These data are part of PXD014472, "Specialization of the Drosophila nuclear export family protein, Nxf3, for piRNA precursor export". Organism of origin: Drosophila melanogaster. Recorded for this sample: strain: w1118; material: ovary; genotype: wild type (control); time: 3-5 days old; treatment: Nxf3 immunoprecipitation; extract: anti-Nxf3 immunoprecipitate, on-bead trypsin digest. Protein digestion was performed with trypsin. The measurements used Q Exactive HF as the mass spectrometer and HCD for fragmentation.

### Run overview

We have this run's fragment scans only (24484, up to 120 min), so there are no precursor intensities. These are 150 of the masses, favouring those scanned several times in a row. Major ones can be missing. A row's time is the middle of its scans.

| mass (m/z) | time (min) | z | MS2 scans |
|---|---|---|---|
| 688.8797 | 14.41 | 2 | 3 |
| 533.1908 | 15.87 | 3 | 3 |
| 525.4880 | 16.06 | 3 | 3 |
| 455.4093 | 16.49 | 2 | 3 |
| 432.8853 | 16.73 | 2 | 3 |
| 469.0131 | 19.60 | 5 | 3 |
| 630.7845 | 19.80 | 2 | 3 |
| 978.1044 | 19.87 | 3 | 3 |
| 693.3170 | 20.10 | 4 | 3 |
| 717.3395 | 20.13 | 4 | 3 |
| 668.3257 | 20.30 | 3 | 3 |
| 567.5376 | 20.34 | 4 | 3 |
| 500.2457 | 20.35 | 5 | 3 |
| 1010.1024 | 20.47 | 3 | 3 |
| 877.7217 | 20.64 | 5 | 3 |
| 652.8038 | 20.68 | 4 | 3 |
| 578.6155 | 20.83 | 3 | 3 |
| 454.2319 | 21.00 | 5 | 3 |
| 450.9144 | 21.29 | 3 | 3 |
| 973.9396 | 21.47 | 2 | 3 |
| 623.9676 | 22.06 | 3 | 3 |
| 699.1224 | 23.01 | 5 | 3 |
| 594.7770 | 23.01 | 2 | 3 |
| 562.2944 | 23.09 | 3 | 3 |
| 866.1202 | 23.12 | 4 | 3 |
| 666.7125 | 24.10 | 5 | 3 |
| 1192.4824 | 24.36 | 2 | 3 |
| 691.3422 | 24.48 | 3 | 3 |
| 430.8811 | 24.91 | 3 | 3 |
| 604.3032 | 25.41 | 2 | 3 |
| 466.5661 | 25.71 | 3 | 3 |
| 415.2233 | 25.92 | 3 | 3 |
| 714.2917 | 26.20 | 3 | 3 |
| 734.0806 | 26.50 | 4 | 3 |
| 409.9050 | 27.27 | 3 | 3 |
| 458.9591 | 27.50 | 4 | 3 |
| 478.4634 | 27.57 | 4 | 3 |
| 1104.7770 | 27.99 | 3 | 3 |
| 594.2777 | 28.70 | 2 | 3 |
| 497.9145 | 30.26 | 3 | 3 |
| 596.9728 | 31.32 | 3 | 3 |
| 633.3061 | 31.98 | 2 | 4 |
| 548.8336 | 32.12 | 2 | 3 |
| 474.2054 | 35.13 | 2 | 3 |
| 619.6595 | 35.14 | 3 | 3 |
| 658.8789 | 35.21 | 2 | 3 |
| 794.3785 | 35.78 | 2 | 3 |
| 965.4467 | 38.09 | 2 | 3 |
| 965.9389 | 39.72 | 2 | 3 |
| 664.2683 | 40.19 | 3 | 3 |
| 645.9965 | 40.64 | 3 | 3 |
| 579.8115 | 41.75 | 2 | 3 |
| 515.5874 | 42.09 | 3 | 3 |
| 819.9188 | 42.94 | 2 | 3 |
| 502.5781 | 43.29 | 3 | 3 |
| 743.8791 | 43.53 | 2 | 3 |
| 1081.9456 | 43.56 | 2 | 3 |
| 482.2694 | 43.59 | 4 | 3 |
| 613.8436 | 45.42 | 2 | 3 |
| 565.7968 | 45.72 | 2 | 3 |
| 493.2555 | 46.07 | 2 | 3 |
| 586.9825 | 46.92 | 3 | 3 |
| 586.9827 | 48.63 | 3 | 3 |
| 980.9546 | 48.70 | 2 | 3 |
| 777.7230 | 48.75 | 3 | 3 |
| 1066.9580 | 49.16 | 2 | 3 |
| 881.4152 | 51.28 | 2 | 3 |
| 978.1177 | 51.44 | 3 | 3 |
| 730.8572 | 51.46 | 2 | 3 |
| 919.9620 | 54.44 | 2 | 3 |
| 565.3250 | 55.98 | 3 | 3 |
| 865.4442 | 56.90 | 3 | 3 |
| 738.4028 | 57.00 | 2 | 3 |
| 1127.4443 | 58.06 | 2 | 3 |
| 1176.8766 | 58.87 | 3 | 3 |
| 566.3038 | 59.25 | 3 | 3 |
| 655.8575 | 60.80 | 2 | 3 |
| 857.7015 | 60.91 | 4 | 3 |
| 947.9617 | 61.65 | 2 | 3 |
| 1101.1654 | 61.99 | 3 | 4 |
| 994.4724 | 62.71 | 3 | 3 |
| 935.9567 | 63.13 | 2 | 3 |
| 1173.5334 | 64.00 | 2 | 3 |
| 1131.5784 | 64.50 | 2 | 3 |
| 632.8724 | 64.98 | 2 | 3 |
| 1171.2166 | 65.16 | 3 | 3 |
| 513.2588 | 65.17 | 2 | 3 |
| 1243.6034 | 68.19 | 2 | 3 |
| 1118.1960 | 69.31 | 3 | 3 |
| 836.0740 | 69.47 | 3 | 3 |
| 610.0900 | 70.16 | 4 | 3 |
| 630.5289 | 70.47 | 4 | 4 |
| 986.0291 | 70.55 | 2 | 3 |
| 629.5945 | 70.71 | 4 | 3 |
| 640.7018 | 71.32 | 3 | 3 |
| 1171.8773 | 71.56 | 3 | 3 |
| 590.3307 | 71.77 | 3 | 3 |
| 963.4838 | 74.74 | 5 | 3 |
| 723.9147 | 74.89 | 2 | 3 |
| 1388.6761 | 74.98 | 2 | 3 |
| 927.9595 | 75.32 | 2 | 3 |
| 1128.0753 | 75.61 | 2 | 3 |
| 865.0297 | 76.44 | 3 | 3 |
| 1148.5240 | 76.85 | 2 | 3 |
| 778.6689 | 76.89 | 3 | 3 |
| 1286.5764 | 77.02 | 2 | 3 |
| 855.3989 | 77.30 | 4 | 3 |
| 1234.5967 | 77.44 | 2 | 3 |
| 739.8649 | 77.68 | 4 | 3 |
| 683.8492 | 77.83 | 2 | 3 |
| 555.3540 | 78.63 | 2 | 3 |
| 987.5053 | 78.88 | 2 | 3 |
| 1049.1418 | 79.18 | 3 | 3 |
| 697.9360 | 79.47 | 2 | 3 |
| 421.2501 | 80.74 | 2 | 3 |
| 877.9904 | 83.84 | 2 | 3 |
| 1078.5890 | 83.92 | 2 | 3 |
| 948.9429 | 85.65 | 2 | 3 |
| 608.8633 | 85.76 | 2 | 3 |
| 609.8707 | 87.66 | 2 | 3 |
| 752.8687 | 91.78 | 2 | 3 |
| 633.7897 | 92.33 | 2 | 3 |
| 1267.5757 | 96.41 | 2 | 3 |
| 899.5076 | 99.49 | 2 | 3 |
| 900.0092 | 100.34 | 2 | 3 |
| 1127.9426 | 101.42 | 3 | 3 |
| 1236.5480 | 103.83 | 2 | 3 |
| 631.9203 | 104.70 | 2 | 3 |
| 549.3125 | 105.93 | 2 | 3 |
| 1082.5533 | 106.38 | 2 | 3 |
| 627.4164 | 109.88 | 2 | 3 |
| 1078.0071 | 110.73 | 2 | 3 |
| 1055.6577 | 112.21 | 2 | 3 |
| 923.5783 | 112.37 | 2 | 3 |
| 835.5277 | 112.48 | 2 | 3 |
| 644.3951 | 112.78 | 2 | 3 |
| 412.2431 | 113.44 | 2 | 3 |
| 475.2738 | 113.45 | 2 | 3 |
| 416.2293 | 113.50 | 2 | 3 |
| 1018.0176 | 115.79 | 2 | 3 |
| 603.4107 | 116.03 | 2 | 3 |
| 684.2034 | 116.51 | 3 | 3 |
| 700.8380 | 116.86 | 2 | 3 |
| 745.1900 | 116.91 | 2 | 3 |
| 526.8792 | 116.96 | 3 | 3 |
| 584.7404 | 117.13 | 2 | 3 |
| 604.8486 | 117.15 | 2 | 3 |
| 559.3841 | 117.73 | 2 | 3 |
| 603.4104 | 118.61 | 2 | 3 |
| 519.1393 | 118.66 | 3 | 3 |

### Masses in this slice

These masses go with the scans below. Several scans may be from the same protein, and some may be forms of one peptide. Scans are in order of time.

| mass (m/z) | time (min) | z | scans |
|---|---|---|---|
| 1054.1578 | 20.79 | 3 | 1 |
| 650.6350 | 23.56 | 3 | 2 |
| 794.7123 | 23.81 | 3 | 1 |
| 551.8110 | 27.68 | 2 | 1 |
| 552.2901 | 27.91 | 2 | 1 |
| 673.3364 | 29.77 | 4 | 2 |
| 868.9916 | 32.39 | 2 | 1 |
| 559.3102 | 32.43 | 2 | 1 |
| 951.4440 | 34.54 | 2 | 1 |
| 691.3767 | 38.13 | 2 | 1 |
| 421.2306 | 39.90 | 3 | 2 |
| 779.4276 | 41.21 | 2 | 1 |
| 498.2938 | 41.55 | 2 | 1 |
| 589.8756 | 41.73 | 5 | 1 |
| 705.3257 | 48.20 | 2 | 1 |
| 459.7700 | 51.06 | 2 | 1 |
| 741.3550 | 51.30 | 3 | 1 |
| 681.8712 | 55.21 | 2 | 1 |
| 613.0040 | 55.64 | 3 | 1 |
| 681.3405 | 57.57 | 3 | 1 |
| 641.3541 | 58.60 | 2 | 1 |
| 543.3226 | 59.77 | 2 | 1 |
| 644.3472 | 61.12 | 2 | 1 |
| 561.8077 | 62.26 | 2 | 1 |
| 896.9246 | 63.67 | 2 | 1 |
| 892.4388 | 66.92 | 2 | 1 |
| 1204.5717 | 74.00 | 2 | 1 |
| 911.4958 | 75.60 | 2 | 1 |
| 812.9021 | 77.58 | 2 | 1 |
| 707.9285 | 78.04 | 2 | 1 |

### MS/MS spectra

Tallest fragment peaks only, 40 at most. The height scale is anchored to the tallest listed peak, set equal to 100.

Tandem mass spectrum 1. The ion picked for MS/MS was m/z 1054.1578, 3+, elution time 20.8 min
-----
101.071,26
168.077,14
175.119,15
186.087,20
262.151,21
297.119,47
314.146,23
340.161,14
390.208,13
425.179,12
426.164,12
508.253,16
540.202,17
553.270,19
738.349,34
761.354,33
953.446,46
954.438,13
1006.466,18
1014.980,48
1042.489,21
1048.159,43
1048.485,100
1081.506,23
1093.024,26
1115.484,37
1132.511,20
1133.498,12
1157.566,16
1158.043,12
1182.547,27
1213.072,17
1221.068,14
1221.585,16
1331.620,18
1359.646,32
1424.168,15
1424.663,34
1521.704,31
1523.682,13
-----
Labelled peaks: y1 (175.119); y2 (262.151); y3 (390.208); y4 (553.270); y6 (738.349); y8 (953.446); y9 (1081.506); y10 (1182.547); y12 (1424.663); y13 (1521.704); y13^2+ (761.354); y18^2+ (1014.980); y19^2+ (1093.024); y21^2+ (1221.068); y24^2+ (1359.646); y25^2+ (1424.168); b2 (186.087); b3 (314.146); b10 (1132.511); y18-NH3^2+ (1006.466); b2-H2O (168.077); b3-NH3 (297.119); b4-H2O (425.179); b4-NH3 (426.164); b6-NH3 (540.202); b10-NH3 (1115.484); a1 (101.071); precursor-H2O^3+ (1048.159); precursor-NH3^3+ (1048.485); internal-QPN (340.161); internal-PPGQQ (508.253)
Possible peptides:
* QGQEGGYQQRPPGQQPNQTQSQGQYQSR: 99%
Protein: Protein argonaute-2 (AGO2, Q9VUQ5)

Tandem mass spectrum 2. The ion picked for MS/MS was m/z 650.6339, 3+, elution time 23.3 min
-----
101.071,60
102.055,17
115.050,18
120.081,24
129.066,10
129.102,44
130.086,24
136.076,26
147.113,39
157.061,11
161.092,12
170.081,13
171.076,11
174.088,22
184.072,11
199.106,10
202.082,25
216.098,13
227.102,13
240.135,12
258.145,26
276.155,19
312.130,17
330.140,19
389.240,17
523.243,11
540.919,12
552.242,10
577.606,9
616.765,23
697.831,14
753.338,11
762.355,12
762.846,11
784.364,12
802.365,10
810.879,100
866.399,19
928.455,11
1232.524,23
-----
Labelled peaks: y1 (147.113); y2 (276.155); y3 (389.240); y11^2+ (697.831); y12^2+ (762.355); y13^2+ (810.879); y13^3+ (540.919); b2 (202.082); b3 (330.140); y1-H2O (129.102); y1-NH3 (130.086); y2-H2O (258.145); y13-NH3^2+ (802.365); y14-NH3^2+ (866.399); b2-H2O (184.072); b3-H2O (312.130); a2 (174.088); internal-PE-CO (199.106); internal-SQ (216.098); internal-PE (227.102); Imm-Q (101.071); Imm-E (102.055); Imm-Y (136.076)
Possible peptides:
* NSQPEEENRYNAELEK: 90%
Protein: Serine/threonine-protein phosphatase Pgam5, mitochondrial (Pgam5, O46084)

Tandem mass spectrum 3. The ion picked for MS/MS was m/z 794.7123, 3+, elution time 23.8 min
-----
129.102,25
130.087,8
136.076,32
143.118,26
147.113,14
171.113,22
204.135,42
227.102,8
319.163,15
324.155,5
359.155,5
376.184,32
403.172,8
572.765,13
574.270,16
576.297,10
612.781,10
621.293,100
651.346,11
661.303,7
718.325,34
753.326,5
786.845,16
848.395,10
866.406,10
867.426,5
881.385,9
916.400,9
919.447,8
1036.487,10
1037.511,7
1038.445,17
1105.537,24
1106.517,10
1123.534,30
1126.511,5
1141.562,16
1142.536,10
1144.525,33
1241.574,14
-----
Labelled peaks: y1 (147.113); y2 (204.135); y3 (319.163); y4 (376.184); y6 (576.297); y11 (1144.525); y11^2+ (572.765); y12 (1241.574); y12^2+ (621.293); y18^2+ (866.406); y22^2+ (1106.517); b2 (171.113); b6 (651.346); b12 (1141.562); y1-H2O (129.102); y1-NH3 (130.087); y4-NH3 (359.155); y11-H2O (1126.511); y12-NH3^2+ (612.781); b12-H2O (1123.534); a2 (143.118); internal-PE (227.102); internal-PPE (324.155)
Possible peptides:
* AVITEHGGTTSSPPENNNSIGN[Deamidated]GK: 90%
Protein: Putative fatty acyl-CoA reductase CG8303 (CG8303, A1ZAI3)

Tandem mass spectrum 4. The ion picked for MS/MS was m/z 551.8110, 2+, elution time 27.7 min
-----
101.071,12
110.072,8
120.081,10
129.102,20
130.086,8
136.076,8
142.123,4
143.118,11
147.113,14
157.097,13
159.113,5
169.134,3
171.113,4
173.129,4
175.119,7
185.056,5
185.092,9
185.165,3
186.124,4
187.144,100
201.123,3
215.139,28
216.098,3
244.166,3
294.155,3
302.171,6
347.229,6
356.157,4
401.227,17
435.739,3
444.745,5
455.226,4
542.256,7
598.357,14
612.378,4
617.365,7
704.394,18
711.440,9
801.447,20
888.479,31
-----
Labelled peaks: y1 (147.113); y3 (347.229); y6 (617.365); y7 (704.394); y8 (801.447); y8^2+ (401.227); y9 (888.479); y9^2+ (444.745); b2 (215.139); b3 (302.171); y1-H2O (129.102); y1-NH3 (130.086); y9-H2O^2+ (435.739); a2 (187.144); internal-SP-CO (157.097); internal-IS-CO (173.129); internal-SP (185.092); internal-IS (201.123); internal-PSGN (356.157); internal-PSGNV (455.226); internal-PSGNVS (542.256)
Possible peptides:
* TISPSGNVSIK: 99%
Protein: Serine/threonine-protein phosphatase Pgam5, mitochondrial (Pgam5, O46084)

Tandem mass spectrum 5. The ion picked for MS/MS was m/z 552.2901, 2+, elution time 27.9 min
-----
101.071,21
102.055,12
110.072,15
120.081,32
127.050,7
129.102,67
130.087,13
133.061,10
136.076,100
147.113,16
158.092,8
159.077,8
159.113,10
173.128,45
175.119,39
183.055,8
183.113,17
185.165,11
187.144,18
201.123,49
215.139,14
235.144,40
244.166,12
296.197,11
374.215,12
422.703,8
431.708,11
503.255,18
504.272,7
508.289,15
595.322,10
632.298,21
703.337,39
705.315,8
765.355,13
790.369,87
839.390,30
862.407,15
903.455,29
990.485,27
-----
Labelled peaks: y1 (175.119); y3 (374.215); y4 (503.255); y5 (632.298); y6 (703.337); y7 (790.369); y8 (903.455); y9 (990.485); b2 (201.123); y1-NH3 (158.092); b2-H2O (183.113); b3-H2O (296.197); a2 (173.128); internal-SA (159.077); Imm-Q (101.071); Imm-E (102.055)
Possible peptides:
* LSLSAEEQAR: 99%
Protein: E3 ubiquitin-protein ligase UBR1 (Ubr1, Q9VX91)

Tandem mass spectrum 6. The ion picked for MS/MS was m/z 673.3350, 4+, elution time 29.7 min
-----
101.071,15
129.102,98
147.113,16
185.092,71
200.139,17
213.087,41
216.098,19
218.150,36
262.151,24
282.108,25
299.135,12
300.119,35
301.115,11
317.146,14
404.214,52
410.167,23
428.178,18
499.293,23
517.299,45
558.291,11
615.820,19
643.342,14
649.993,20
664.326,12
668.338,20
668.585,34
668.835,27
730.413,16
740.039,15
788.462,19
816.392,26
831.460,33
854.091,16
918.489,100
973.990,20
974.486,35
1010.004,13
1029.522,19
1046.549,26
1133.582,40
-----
Labelled peaks: no ion series assigned
Possible peptides: no reliable match

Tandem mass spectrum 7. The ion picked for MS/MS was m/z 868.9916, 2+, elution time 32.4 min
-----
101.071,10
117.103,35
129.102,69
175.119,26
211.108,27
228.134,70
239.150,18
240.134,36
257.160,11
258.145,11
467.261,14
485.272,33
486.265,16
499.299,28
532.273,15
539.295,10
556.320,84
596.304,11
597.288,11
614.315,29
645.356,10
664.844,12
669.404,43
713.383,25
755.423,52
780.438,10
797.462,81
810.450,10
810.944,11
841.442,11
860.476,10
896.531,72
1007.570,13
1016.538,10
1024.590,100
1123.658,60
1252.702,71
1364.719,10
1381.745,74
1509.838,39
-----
Labelled peaks: y1 (175.119); y4 (499.299); y5 (556.320); y6 (669.404); y7 (797.462); y8 (896.531); y9 (1024.590); y10 (1123.658); y11 (1252.702); y12 (1381.745); y13 (1509.838); y13^2+ (755.423); b2 (228.134); b4 (485.272); b5 (614.315); b6 (713.383); b7 (841.442); y2-NH3 (257.160); y5-NH3 (539.295); y7-NH3 (780.438); y9-NH3 (1007.570); y12-NH3 (1364.719); y14-H2O^2+ (810.450); y14-NH3^2+ (810.944); b2-NH3 (211.108); b4-H2O (467.261); b5-H2O (596.304); b5-NH3 (597.288); precursor-NH3^2+ (860.476); internal-KE-H2O (240.134); internal-KE (258.145); Imm-Q (101.071)
Possible peptides:
* VQKEEVQVQLGPQVR: 99%
Protein: Small ribosomal subunit protein uS11A (RpS14a, C0HKA0)

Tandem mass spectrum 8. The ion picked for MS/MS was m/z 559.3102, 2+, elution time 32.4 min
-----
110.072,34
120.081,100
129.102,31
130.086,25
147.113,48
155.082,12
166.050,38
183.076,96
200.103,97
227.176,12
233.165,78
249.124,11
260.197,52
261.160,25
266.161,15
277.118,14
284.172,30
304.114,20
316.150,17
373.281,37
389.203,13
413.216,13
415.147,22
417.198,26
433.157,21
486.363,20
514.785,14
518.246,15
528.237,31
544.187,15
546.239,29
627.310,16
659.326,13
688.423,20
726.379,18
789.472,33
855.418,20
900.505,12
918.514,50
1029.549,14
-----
Labelled peaks: y1 (147.113); y2 (260.197); y3 (373.281); y4 (486.363); y6 (688.423); y7 (789.472); y8 (918.514); b2 (200.103); y1-H2O (129.102); y1-NH3 (130.086); y8-H2O (900.505); y9-NH3 (1029.549); y9-H2O^2+ (514.785); b2-NH3 (183.076); internal-II (227.176); internal-TSD (304.114); internal-SDI (316.150); internal-TSDI (417.198); internal-ETSD (433.157)
Possible peptides:
* AQETSDIILK: 99%
Protein: Serine/threonine-protein phosphatase Pgam5, mitochondrial (Pgam5, O46084)
Likely also present: LFEVVDEHK [z=2] - b2 (261.160); y2 (284.172); y3 (413.216); y5 (627.310); y6 (726.379); y7 (855.418)

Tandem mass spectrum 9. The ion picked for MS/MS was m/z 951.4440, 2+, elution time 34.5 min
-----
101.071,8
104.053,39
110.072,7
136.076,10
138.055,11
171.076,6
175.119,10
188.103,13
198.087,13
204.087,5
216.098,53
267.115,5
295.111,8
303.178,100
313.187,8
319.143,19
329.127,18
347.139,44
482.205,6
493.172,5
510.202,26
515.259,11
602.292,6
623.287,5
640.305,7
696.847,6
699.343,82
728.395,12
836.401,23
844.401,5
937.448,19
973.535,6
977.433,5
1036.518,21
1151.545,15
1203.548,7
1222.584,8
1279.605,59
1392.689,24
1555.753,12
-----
Labelled peaks: y1 (175.119); y2 (303.178); y4 (515.259); y5 (602.292); y6 (699.343); y7 (836.401); y8 (937.448); y9 (1036.518); y10 (1151.545); y11 (1222.584); y12 (1279.605); y12^2+ (640.305); y13 (1392.689); y13^2+ (696.847); y14 (1555.753); b2 (216.098); b3 (347.139); b4 (510.202); b5 (623.287); b11 (1203.548); b2-H2O (198.087); b3-H2O (329.127); b4-NH3 (493.172); a2 (188.103); a3 (319.143); a4 (482.205); internal-MY-CO (267.115); internal-MY (295.111); Imm-Q (101.071); Imm-M (104.053); Imm-H (110.072); Imm-Y (136.076)
Possible peptides:
* NTMYIGADVTHPSPDQR: 99%
Protein: Protein argonaute-2 (AGO2, Q9VUQ5)

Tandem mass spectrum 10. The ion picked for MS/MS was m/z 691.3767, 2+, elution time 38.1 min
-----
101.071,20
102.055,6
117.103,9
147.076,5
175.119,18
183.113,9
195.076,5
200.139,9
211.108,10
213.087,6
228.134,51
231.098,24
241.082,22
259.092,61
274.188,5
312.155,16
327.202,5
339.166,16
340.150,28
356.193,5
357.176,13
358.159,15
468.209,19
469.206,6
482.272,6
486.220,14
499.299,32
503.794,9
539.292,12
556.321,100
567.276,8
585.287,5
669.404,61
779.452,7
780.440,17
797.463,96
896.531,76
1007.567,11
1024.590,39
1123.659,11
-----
Relative to scan 7, the neutral mass is about 355.23 Da lighter. Recurring here: that scan's y1, y4, y5, y6, y7, y8, y9 and y10. Shifted by that mass: scan 7's b5 to 259.092 (b2 here), b6 to 358.159 (b3 here), b7 to 486.220 (b4 here).
Labelled peaks: y1 (175.119); y2 (274.188); y4 (499.299); y5 (556.321); y6 (669.404); y7 (797.463); y8 (896.531); y9 (1024.590); y10 (1123.659); b2 (259.092); b3 (358.159); b4 (486.220); b5 (585.287); y4-NH3 (482.272); y5-NH3 (539.292); y7-NH3 (780.440); y9-NH3 (1007.567); b2-H2O (241.082); b3-H2O (340.150); b4-H2O (468.209); b5-H2O (567.276); a1 (102.055); a2 (231.098); internal-VQ-CO (200.139); internal-VQ (228.134); internal-VQV (327.202); internal-EVQ-H2O (339.166); internal-QVQ (356.193); internal-EVQ (357.176); Imm-Q (101.071)
Possible peptides:
* EEVQVQLGPQVR: 99%
Protein: Small ribosomal subunit protein uS11A (RpS14a, C0HKA0)

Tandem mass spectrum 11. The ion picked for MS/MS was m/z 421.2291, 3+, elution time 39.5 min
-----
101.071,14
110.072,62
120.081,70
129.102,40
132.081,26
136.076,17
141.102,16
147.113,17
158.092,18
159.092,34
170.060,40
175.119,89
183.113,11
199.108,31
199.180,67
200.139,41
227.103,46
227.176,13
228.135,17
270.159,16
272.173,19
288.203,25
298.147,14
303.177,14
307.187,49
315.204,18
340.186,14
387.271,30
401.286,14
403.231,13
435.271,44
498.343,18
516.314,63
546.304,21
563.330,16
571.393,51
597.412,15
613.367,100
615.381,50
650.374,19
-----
Labelled peaks: y1 (175.119); y2 (288.203); y3 (435.271); y4 (563.330); b2^2+ (158.092); y4-NH3 (546.304); b5-NH3^2+ (298.147); Imm-Q (101.071); Imm-F (120.081); Imm-W (159.092)
Possible peptides:
* WKPEASQFLR: 99%
Protein: Serine/threonine-protein phosphatase Pgam5, mitochondrial (Pgam5, O46084)

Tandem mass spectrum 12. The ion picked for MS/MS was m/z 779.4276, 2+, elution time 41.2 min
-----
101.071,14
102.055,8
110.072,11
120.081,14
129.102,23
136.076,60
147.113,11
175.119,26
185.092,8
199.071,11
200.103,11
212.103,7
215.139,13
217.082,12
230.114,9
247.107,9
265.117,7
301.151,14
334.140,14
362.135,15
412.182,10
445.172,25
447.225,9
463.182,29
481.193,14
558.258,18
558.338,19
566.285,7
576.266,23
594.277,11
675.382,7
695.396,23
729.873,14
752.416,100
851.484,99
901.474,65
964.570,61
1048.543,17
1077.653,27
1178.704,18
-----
Labelled peaks: y1 (175.119); y5 (558.338); y6 (695.396); y7 (752.416); y8 (851.484); y9 (964.570); y10 (1077.653); y11 (1178.704); b2 (217.082); b4 (481.193); b5 (594.277); b2-H2O (199.071); b3-H2O (362.135); b4-H2O (463.182); b5-H2O (576.266); a1 (102.055); a5 (566.285); internal-TL (215.139); internal-YT-H2O (247.107); internal-YT (265.117); Imm-H (110.072); Imm-Y (136.076)
Possible peptides:
* ESYTLIVGHGNVIR: 99%
Protein: Serine/threonine-protein phosphatase Pgam5, mitochondrial (Pgam5, O46084)

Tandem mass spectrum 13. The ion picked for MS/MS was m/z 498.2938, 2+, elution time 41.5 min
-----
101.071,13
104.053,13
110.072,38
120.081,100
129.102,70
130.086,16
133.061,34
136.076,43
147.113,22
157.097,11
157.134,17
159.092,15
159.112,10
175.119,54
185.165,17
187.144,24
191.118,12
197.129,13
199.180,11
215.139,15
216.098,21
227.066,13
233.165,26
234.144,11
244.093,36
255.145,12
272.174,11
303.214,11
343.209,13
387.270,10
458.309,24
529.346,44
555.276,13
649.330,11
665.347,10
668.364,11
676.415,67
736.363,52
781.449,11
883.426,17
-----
Labelled peaks: y1 (147.113); y2 (234.144); y5 (555.276); y6 (668.364); y7 (781.449); b2 (215.139); y1-H2O (129.102); y1-NH3 (130.086); b2-H2O (197.129); a2 (187.144); Imm-Y (136.076)
Possible peptides:
* LTLLASYSK: 99%
Protein: ATP-binding cassette sub-family D member 3 (Abcd3, Q9VWC8)

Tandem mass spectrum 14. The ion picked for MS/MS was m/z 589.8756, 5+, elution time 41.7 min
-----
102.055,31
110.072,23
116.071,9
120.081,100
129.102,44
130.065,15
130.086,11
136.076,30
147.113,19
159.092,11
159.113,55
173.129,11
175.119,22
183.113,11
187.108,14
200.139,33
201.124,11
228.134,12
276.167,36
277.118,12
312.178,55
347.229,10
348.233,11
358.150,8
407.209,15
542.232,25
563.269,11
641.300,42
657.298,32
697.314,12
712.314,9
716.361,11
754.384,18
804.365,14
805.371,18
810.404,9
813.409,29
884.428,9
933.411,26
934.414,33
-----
Labelled peaks: no ion series assigned
Possible peptides: unidentified

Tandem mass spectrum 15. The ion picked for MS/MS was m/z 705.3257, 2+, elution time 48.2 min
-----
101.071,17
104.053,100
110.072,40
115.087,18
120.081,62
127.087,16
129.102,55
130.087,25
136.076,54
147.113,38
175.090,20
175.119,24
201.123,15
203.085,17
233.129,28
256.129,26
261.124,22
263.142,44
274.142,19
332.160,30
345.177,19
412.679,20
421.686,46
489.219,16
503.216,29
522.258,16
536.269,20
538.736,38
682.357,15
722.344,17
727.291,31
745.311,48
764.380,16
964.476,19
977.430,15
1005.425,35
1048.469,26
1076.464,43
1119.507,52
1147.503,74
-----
Labelled peaks: y2 (263.142); b7 (745.311); b8^2+ (421.686); b9 (1005.425); b9^2+ (503.216); b10 (1076.464); b10^2+ (538.736); b11 (1147.503); b8-H2O^2+ (412.679); a9 (977.430); a10 (1048.469); a11 (1119.507); internal-AM-CO (175.090); internal-AM (203.085); internal-PY-CO (233.129); internal-ASP (256.129); internal-PY (261.124); internal-PYA (332.160); Imm-M (104.053); Imm-Y (136.076)
Possible peptides:
* ADRDEASPYAAML: 80%
Protein: Small ribosomal subunit protein uS11A (RpS14a, C0HKA0), if the peptide is right

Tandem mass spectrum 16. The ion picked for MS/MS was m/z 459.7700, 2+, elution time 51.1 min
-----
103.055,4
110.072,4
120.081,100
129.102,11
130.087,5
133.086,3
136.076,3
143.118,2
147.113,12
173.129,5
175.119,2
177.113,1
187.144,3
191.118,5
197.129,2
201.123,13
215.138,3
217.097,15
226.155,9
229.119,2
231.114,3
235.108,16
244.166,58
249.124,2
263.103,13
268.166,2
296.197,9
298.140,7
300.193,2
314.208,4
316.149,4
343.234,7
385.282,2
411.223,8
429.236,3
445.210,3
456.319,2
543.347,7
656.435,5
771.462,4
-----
Labelled peaks: y1 (147.113); y2 (244.166); y3 (343.234); y4 (456.319); y5 (543.347); y6 (656.435); y7 (771.462); b2 (263.103); y1-H2O (129.102); y1-NH3 (130.087); y2-H2O (226.155); b4-H2O (445.210); a2 (235.108); internal-IS-CO (173.129); internal-VP (197.129); internal-IS (201.123); internal-DI (229.119); internal-ISI-H2O (296.197); internal-DIS-H2O (298.140); internal-SIV (300.193); internal-ISI (314.208); internal-DIS (316.149); internal-DISI (429.236); Imm-F (120.081)
Possible peptides:
* FDISIVPK: 99%
Protein: Coatomer subunit gamma (gammaCOP, Q8I0G5)

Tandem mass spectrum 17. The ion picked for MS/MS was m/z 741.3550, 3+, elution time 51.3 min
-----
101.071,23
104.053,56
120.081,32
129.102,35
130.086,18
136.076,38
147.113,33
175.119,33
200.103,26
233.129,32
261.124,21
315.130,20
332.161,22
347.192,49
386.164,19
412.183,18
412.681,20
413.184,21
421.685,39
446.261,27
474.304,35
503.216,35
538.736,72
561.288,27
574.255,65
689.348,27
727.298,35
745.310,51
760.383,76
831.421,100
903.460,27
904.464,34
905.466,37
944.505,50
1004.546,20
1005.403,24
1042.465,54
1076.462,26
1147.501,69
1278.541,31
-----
Labelled peaks: y1 (147.113); y3 (347.192); y4 (446.261); y5 (561.288); y6 (689.348); y7 (760.383); y8 (831.421); y9 (944.505); b7 (745.310); b8^2+ (421.685); b9^2+ (503.216); b10 (1076.462); b10^2+ (538.736); b11 (1147.501); b11^2+ (574.255); b12 (1278.541); y1-H2O (129.102); y1-NH3 (130.086); b7-H2O (727.298); b8-H2O^2+ (412.681); internal-AQ (200.103); internal-PY-CO (233.129); internal-PY (261.124); internal-AQD (315.130); internal-PYA (332.161); internal-AAQD (386.164); Imm-Q (101.071); Imm-M (104.053); Imm-Y (136.076); b8-H2O^2+ 13C (413.184)
Possible peptides:
* ADRDEASPYAAMLAAQDVAEK: 99%
Protein: Small ribosomal subunit protein uS11A (RpS14a, C0HKA0)

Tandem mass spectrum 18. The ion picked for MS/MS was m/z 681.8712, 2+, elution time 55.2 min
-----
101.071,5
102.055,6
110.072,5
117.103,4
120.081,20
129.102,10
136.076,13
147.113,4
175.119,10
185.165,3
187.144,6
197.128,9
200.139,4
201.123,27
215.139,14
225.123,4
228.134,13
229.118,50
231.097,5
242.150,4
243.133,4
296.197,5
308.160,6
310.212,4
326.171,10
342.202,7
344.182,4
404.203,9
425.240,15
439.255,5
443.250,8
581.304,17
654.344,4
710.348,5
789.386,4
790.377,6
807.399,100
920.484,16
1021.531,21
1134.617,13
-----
Labelled peaks: y1 (175.119); y5 (581.304); y6 (710.348); y7 (807.399); y7^2+ (404.203); y8 (920.484); y9 (1021.531); y10 (1134.617); b2 (229.118); b3 (342.202); b4 (443.250); y7-H2O (789.386); y7-NH3 (790.377); b4-H2O (425.240); a2 (201.123); internal-LT-CO (187.144); internal-LT-H2O (197.128); internal-LT (215.139); internal-EL-H2O (225.123); internal-EL (243.133); internal-ELT-H2O (326.171); internal-ELT (344.182); Imm-E (102.055); Imm-F (120.081)
Possible peptides:
* VELTLPEGFTTR: 99%
Protein: Coatomer subunit gamma (gammaCOP, Q8I0G5)

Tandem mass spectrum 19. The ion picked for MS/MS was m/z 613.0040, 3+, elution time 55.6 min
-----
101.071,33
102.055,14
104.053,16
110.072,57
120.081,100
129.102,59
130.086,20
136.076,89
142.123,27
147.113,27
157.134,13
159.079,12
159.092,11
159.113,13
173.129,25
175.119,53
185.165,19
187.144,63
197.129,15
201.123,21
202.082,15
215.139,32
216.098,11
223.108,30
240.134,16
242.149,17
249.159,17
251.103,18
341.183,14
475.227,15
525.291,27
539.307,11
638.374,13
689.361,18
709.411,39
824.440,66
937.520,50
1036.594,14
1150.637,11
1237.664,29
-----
Labelled peaks: y1 (175.119); y4 (525.291); y5 (638.374); y6 (709.411); y7 (824.440); y8 (937.520); y9 (1036.594); y10 (1150.637); y11 (1237.664); b2 (215.139); b2-H2O (197.129); b4-H2O (341.183); a2 (187.144); internal-SI-CO (173.129); internal-SI (201.123); internal-SN (202.082); internal-QS (216.098); internal-IQ (242.149); Imm-Q (101.071); Imm-H (110.072)
Possible peptides:
* ITGSIQSNVIDAINHVR: 99%
Protein: RNA helicase (Dmel\CG7878, Q7K4L8)

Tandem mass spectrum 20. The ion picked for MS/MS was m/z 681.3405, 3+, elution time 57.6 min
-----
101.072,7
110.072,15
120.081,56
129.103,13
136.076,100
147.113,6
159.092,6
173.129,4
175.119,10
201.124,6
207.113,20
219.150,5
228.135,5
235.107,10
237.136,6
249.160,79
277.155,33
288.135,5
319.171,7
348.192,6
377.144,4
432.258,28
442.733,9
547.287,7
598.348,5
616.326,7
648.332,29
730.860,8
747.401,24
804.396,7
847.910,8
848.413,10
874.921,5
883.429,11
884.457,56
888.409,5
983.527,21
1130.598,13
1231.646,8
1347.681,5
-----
Labelled peaks: y1 (175.119); y3 (319.171); y4 (432.258); y5 (547.287); y6 (648.332); y7 (747.401); y8 (884.457); y8^2+ (442.733); y9 (983.527); y10 (1130.598); y11 (1231.646); y11^2+ (616.326); y13^2+ (730.860); y14^2+ (804.396); y15^2+ (847.910); y16^2+ (883.429); b2 (277.155); b3 (348.192); y16-NH3^2+ (874.921); a2 (249.160); internal-VT-CO (173.129); internal-VT (201.124); internal-YA-CO (207.113); internal-YA (235.107); internal-VH (237.136); internal-FND (377.144); Imm-H (110.072); Imm-F (120.081); Imm-Y (136.076); y15^2+ 13C (848.413)
Possible peptides:
* IYASFNDTFVHVTDLSGR: 99%
Protein: Small ribosomal subunit protein uS11A (RpS14a, C0HKA0)

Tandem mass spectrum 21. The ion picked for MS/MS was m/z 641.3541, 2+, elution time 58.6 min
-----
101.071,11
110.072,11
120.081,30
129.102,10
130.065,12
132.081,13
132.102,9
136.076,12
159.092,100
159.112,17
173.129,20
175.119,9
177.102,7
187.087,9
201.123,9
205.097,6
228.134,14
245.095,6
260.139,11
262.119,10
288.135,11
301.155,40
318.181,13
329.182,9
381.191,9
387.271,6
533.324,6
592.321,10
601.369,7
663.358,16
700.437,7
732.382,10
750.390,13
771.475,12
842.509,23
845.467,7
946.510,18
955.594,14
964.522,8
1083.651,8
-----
Labelled peaks: y1 (132.102); y2 (318.181); b2 (228.134); b5 (592.321); b6 (663.358); b7 (750.390); b9 (964.522); b7-H2O (732.382); b8-H2O (845.467); b9-H2O (946.510); Imm-H (110.072); Imm-W (159.092)
Possible peptides:
* ININHASITWL: 99%
Protein: Serine/threonine-protein phosphatase Pgam5, mitochondrial (Pgam5, O46084)

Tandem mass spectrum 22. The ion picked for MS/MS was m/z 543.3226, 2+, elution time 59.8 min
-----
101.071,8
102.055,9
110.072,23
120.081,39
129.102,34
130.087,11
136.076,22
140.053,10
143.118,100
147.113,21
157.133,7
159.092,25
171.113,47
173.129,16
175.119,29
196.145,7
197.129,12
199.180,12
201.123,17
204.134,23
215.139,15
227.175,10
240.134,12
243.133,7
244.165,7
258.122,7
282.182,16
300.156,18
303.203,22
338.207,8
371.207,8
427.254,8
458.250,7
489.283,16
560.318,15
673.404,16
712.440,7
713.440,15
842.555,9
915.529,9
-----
Labelled peaks: y1 (147.113); y2 (204.134); y3 (303.203); y4 (489.283); y5 (560.318); y6 (673.404); y8 (915.529); b2 (171.113); b3 (300.156); y1-H2O (129.102); y1-NH3 (130.087); a2 (143.118); internal-IL-CO (199.180); internal-EI-CO (215.139); internal-IL (227.175); internal-EI (243.133); internal-AW (258.122); internal-LAW (371.207); internal-EILA (427.254); Imm-E (102.055); Imm-W (159.092)
Possible peptides:
* AVEILAWVGK: 99%
Protein: MMS19 nucleotide excision repair protein (Mms19, Q95U54)

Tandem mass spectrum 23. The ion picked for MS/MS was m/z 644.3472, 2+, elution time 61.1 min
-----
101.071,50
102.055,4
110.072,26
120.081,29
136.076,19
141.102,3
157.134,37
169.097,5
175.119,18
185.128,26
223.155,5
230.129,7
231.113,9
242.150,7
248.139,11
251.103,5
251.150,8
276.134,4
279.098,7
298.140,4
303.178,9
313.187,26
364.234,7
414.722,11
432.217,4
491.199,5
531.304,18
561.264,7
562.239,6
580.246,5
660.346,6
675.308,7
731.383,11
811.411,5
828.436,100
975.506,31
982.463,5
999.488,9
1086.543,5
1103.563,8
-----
Labelled peaks: y1 (175.119); y4 (531.304); y5 (660.346); y6 (731.383); y7 (828.436); y7^2+ (414.722); y8 (975.506); y9 (1103.563); b2 (185.128); b3 (313.187); y7-NH3 (811.411); y9-NH3 (1086.543); a2 (157.134); internal-PA-CO (141.102); internal-PA (169.097); internal-LQ (242.150); internal-QF-CO (248.139); internal-QF (276.134); internal-PAE (298.140); Imm-Q (101.071); Imm-E (102.055); Imm-F (120.081)
Possible peptides:
* ALQFPAEGWLR: 99%
Protein: Serine/threonine-protein phosphatase Pgam5, mitochondrial (Pgam5, O46084)

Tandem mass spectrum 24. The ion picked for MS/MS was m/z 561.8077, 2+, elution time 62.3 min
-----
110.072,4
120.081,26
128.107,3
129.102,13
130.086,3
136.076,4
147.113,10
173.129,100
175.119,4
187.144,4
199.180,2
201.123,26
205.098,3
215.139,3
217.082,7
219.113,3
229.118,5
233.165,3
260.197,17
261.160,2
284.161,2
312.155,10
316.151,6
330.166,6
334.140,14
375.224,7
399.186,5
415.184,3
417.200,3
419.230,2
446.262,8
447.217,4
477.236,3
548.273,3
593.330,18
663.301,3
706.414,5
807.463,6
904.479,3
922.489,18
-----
Labelled peaks: y1 (147.113); y2 (260.197); y3 (375.224); y4 (446.262); y5 (593.330); y6 (706.414); y7 (807.463); y8 (922.489); b2 (201.123); b3 (316.151); b4 (417.200); y1-H2O (129.102); y1-NH3 (130.086); y8-H2O (904.479); b4-H2O (399.186); a2 (173.129); internal-TI-CO (187.144); internal-TI (215.139); internal-DT (217.082); internal-FA (219.113); internal-LD (229.118); internal-IF-CO (233.165); internal-IF (261.160); internal-LDT-H2O (312.155); internal-LDT (330.166); internal-FAD (334.140); internal-DTIF (477.236); Imm-F (120.081)
Possible peptides:
* SLDTIFADLK: 99%
Protein: Protein argonaute-2 (AGO2, Q9VUQ5)

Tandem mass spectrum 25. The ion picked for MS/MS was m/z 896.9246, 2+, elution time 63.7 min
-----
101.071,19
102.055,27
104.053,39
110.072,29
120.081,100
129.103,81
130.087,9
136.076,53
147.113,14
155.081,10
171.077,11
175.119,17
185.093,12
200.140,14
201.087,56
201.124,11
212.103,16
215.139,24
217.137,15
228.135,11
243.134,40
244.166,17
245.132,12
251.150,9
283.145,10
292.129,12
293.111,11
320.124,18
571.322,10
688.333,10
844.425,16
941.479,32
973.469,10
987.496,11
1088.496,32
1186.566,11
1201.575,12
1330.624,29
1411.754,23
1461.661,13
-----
Labelled peaks: b6 (688.333); b8 (844.425); b9 (973.469); b10 (1088.496); b11 (1201.575); b12 (1330.624); b13 (1461.661); y2-H2O (201.087); Imm-E (102.055); Imm-M (104.053)
Possible peptides:
* KLEEGMGVEDLEMLEA: 90%
Protein: Probable ribosome biogenesis protein RLP24 (RpL24-like, Q9VGN9)

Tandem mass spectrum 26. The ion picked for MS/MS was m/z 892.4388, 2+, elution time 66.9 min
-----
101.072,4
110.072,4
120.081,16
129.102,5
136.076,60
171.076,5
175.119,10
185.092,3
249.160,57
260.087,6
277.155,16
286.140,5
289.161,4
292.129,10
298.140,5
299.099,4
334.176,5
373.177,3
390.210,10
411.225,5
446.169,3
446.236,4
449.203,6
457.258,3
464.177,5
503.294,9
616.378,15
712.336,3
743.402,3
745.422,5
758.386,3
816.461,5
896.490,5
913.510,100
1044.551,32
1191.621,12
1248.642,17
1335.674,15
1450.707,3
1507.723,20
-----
Labelled peaks: y1 (175.119); y2 (289.161); y3 (390.210); y4 (503.294); y5 (616.378); y6 (745.422); y7 (816.461); y8 (913.510); y8^2+ (457.258); y9 (1044.551); y10 (1191.621); y11 (1248.642); y12 (1335.674); y13 (1450.707); y14 (1507.723); b2 (277.155); b3 (334.176); b4 (449.203); y8-NH3 (896.490); a2 (249.160); internal-GDS (260.087); internal-LGD (286.140); internal-SGF (292.129); internal-PAE (298.140); internal-PAEL (411.225); Imm-F (120.081); Imm-Y (136.076)
Possible peptides:
* YLGDSGFMPAELLTNR: 99%
Protein: Serine/threonine-protein phosphatase Pgam5, mitochondrial (Pgam5, O46084)

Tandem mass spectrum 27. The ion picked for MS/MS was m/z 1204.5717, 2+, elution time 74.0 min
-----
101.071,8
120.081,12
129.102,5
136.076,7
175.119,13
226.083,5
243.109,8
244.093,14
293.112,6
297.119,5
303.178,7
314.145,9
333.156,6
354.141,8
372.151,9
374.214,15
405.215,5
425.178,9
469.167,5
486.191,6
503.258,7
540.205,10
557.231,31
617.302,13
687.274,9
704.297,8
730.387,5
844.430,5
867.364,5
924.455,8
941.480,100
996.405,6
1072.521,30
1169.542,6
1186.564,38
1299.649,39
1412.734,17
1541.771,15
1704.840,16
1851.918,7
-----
Labelled peaks: no ion series assigned
Possible peptides: no reliable match

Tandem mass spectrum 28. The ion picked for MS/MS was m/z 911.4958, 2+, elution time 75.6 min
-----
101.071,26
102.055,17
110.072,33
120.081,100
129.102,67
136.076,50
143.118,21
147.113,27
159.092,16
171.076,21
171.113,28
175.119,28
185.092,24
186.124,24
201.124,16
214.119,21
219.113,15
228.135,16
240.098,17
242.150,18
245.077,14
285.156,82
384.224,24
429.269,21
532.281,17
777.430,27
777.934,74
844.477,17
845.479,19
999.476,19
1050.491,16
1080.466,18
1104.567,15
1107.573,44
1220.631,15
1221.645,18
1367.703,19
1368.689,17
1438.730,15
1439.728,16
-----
Labelled peaks: y1 (147.113); y10 (1107.573); y11 (1220.631); y12 (1367.703); y13 (1438.730); b2 (171.113); b3 (285.156); b4 (384.224); y1-H2O (129.102); a2 (143.118); Imm-F (120.081); y11 13C (1221.645); y13 13C (1439.728)
Possible peptides:
* AVNVAFIGLNSFDDVLK: 90%
Protein: D-2-hydroxyglutarate dehydrogenase, mitochondrial (CG3835, A0A0F6QCQ6)

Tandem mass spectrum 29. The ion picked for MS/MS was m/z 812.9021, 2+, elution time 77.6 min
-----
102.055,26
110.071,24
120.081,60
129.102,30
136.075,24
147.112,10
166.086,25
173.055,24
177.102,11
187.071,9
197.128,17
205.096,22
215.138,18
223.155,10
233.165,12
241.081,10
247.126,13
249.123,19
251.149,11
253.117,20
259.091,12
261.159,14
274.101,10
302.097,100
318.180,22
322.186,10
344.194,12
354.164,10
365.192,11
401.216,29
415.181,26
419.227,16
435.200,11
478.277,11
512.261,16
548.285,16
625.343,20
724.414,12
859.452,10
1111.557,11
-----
Labelled peaks: y1 (166.086); y2 (253.117); y10 (1111.557); b2 (173.055); b3 (302.097); b4 (415.181); a3 (274.101); internal-FG-CO (177.102); internal-GE (187.071); internal-FG (205.096); internal-HI-CO (223.155); internal-HI (251.149); internal-AHI (322.186); internal-GVAH (365.192); Imm-E (102.055); Imm-H (110.071); Imm-F (120.081); Imm-Y (136.075)
Possible peptides:
* DGEIVFGVAHIYASF: 75%
Protein: Small ribosomal subunit protein uS11A (RpS14a, C0HKA0), if the peptide is right

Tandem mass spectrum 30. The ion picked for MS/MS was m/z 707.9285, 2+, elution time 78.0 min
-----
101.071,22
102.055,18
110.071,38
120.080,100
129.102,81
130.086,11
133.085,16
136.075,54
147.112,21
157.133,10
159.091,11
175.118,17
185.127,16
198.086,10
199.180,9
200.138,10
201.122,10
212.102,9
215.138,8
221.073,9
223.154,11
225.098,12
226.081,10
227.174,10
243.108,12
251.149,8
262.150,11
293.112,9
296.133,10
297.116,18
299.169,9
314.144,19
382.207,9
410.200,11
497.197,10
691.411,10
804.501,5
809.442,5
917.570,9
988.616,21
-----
Labelled peaks: y1 (147.112); y6 (691.411); y7 (804.501); y8 (917.570); y9 (988.616); b2 (243.108); b3 (314.144); y1-H2O (129.102); y1-NH3 (130.086); b2-H2O (225.098); b2-NH3 (226.081); b3-H2O (296.133); b3-NH3 (297.116); b4-NH3 (410.200); a1 (101.071); internal-AI-CO (157.133); internal-AI (185.127); internal-LL-CO (199.180); internal-LL (227.174); internal-NAI (299.169); Imm-F (120.080)
Possible peptides:
* QNAIALLNALFVK: 99%
Protein: RE62284p (Ced-12, Q8MS15)

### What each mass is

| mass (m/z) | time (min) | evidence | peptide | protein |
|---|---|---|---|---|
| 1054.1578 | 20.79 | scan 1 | QGQEGGYQQRPPGQQPNQTQSQGQYQSR | AGO2 |
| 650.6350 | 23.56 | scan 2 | NSQPEEENRYNAELEK | Pgam5 |
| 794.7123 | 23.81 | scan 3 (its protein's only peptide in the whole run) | AVITEHGGTTSSPPENNNSIGN[Deamidated]GK | CG8303 (rests on one peptide) |
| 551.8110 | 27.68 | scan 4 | TISPSGNVSIK | Pgam5 |
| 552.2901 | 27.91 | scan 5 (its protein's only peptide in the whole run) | LSLSAEEQAR | Ubr1 (rests on one peptide) |
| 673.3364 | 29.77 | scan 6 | unknown | - |
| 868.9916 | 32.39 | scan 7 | VQKEEVQVQLGPQVR | RpS14a |
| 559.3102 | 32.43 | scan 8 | AQETSDIILK | Pgam5 |
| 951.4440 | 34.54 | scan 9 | NTMYIGADVTHPSPDQR | AGO2 |
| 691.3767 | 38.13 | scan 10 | EEVQVQLGPQVR | RpS14a |
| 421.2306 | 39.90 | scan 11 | WKPEASQFLR | Pgam5 |
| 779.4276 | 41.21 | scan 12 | ESYTLIVGHGNVIR | Pgam5 |
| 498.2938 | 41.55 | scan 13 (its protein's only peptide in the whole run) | LTLLASYSK | Abcd3 (rests on one peptide) |
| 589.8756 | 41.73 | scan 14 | unknown | - |
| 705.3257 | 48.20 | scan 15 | ADRDEASPYAAML (uncertain) | RpS14a, if the peptide is right |
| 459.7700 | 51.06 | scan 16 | FDISIVPK | gammaCOP |
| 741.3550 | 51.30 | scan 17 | ADRDEASPYAAMLAAQDVAEK | RpS14a |
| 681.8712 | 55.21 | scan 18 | VELTLPEGFTTR | gammaCOP |
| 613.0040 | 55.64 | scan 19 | ITGSIQSNVIDAINHVR | RNA helicase (Q7K4L8) |
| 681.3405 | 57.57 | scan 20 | IYASFNDTFVHVTDLSGR | RpS14a |
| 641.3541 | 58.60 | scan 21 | ININHASITWL | Pgam5 |
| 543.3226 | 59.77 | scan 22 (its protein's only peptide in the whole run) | AVEILAWVGK | Mms19 (rests on one peptide) |
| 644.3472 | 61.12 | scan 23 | ALQFPAEGWLR | Pgam5 |
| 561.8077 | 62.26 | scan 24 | SLDTIFADLK | AGO2 |
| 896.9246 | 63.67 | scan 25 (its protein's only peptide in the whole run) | KLEEGMGVEDLEMLEA | RpL24-like (rests on one peptide) |
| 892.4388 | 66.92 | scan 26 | YLGDSGFMPAELLTNR | Pgam5 |
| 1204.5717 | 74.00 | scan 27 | unknown | - |
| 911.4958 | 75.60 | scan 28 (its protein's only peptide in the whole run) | AVNVAFIGLNSFDDVLK | D-2-hydroxyglutarate dehydrogenase, mitochondrial (A0A0F6QCQ6) (rests on one peptide) |
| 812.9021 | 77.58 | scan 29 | DGEIVFGVAHIYASF (uncertain) | RpS14a, if the peptide is right |
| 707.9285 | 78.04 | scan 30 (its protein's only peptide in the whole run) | QNAIALLNALFVK | Ced-12 (rests on one peptide) |

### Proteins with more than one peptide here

- Scans 1, 9 and 24: 3 peptides of Protein argonaute-2 (AGO2, Q9VUQ5). These scans cover residues 357-384, 870-879 and 958-974 of its 1214 residues.
- Scans 2, 4, 8, 11, 12, 21, 23 and 26: 8 peptides of Serine/threonine-protein phosphatase Pgam5, mitochondrial (Pgam5, O46084). These scans cover residues 65-80, 142-151, 181-190, 213-226 and 232-280 of its 289 residues.
- Scans 7, 10, 17 and 20: 4 peptides of Small ribosomal subunit protein uS11A (RpS14a, C0HKA0). These scans cover residues 8-22, 33-50 and 64-84 of its 151 residues. Scans 15 and 29 may belong here too.
- Scans 16 and 18: 2 peptides of Coatomer subunit gamma (gammaCOP, Q8I0G5). These scans cover residues 583-590 and 686-697 of its 883 residues.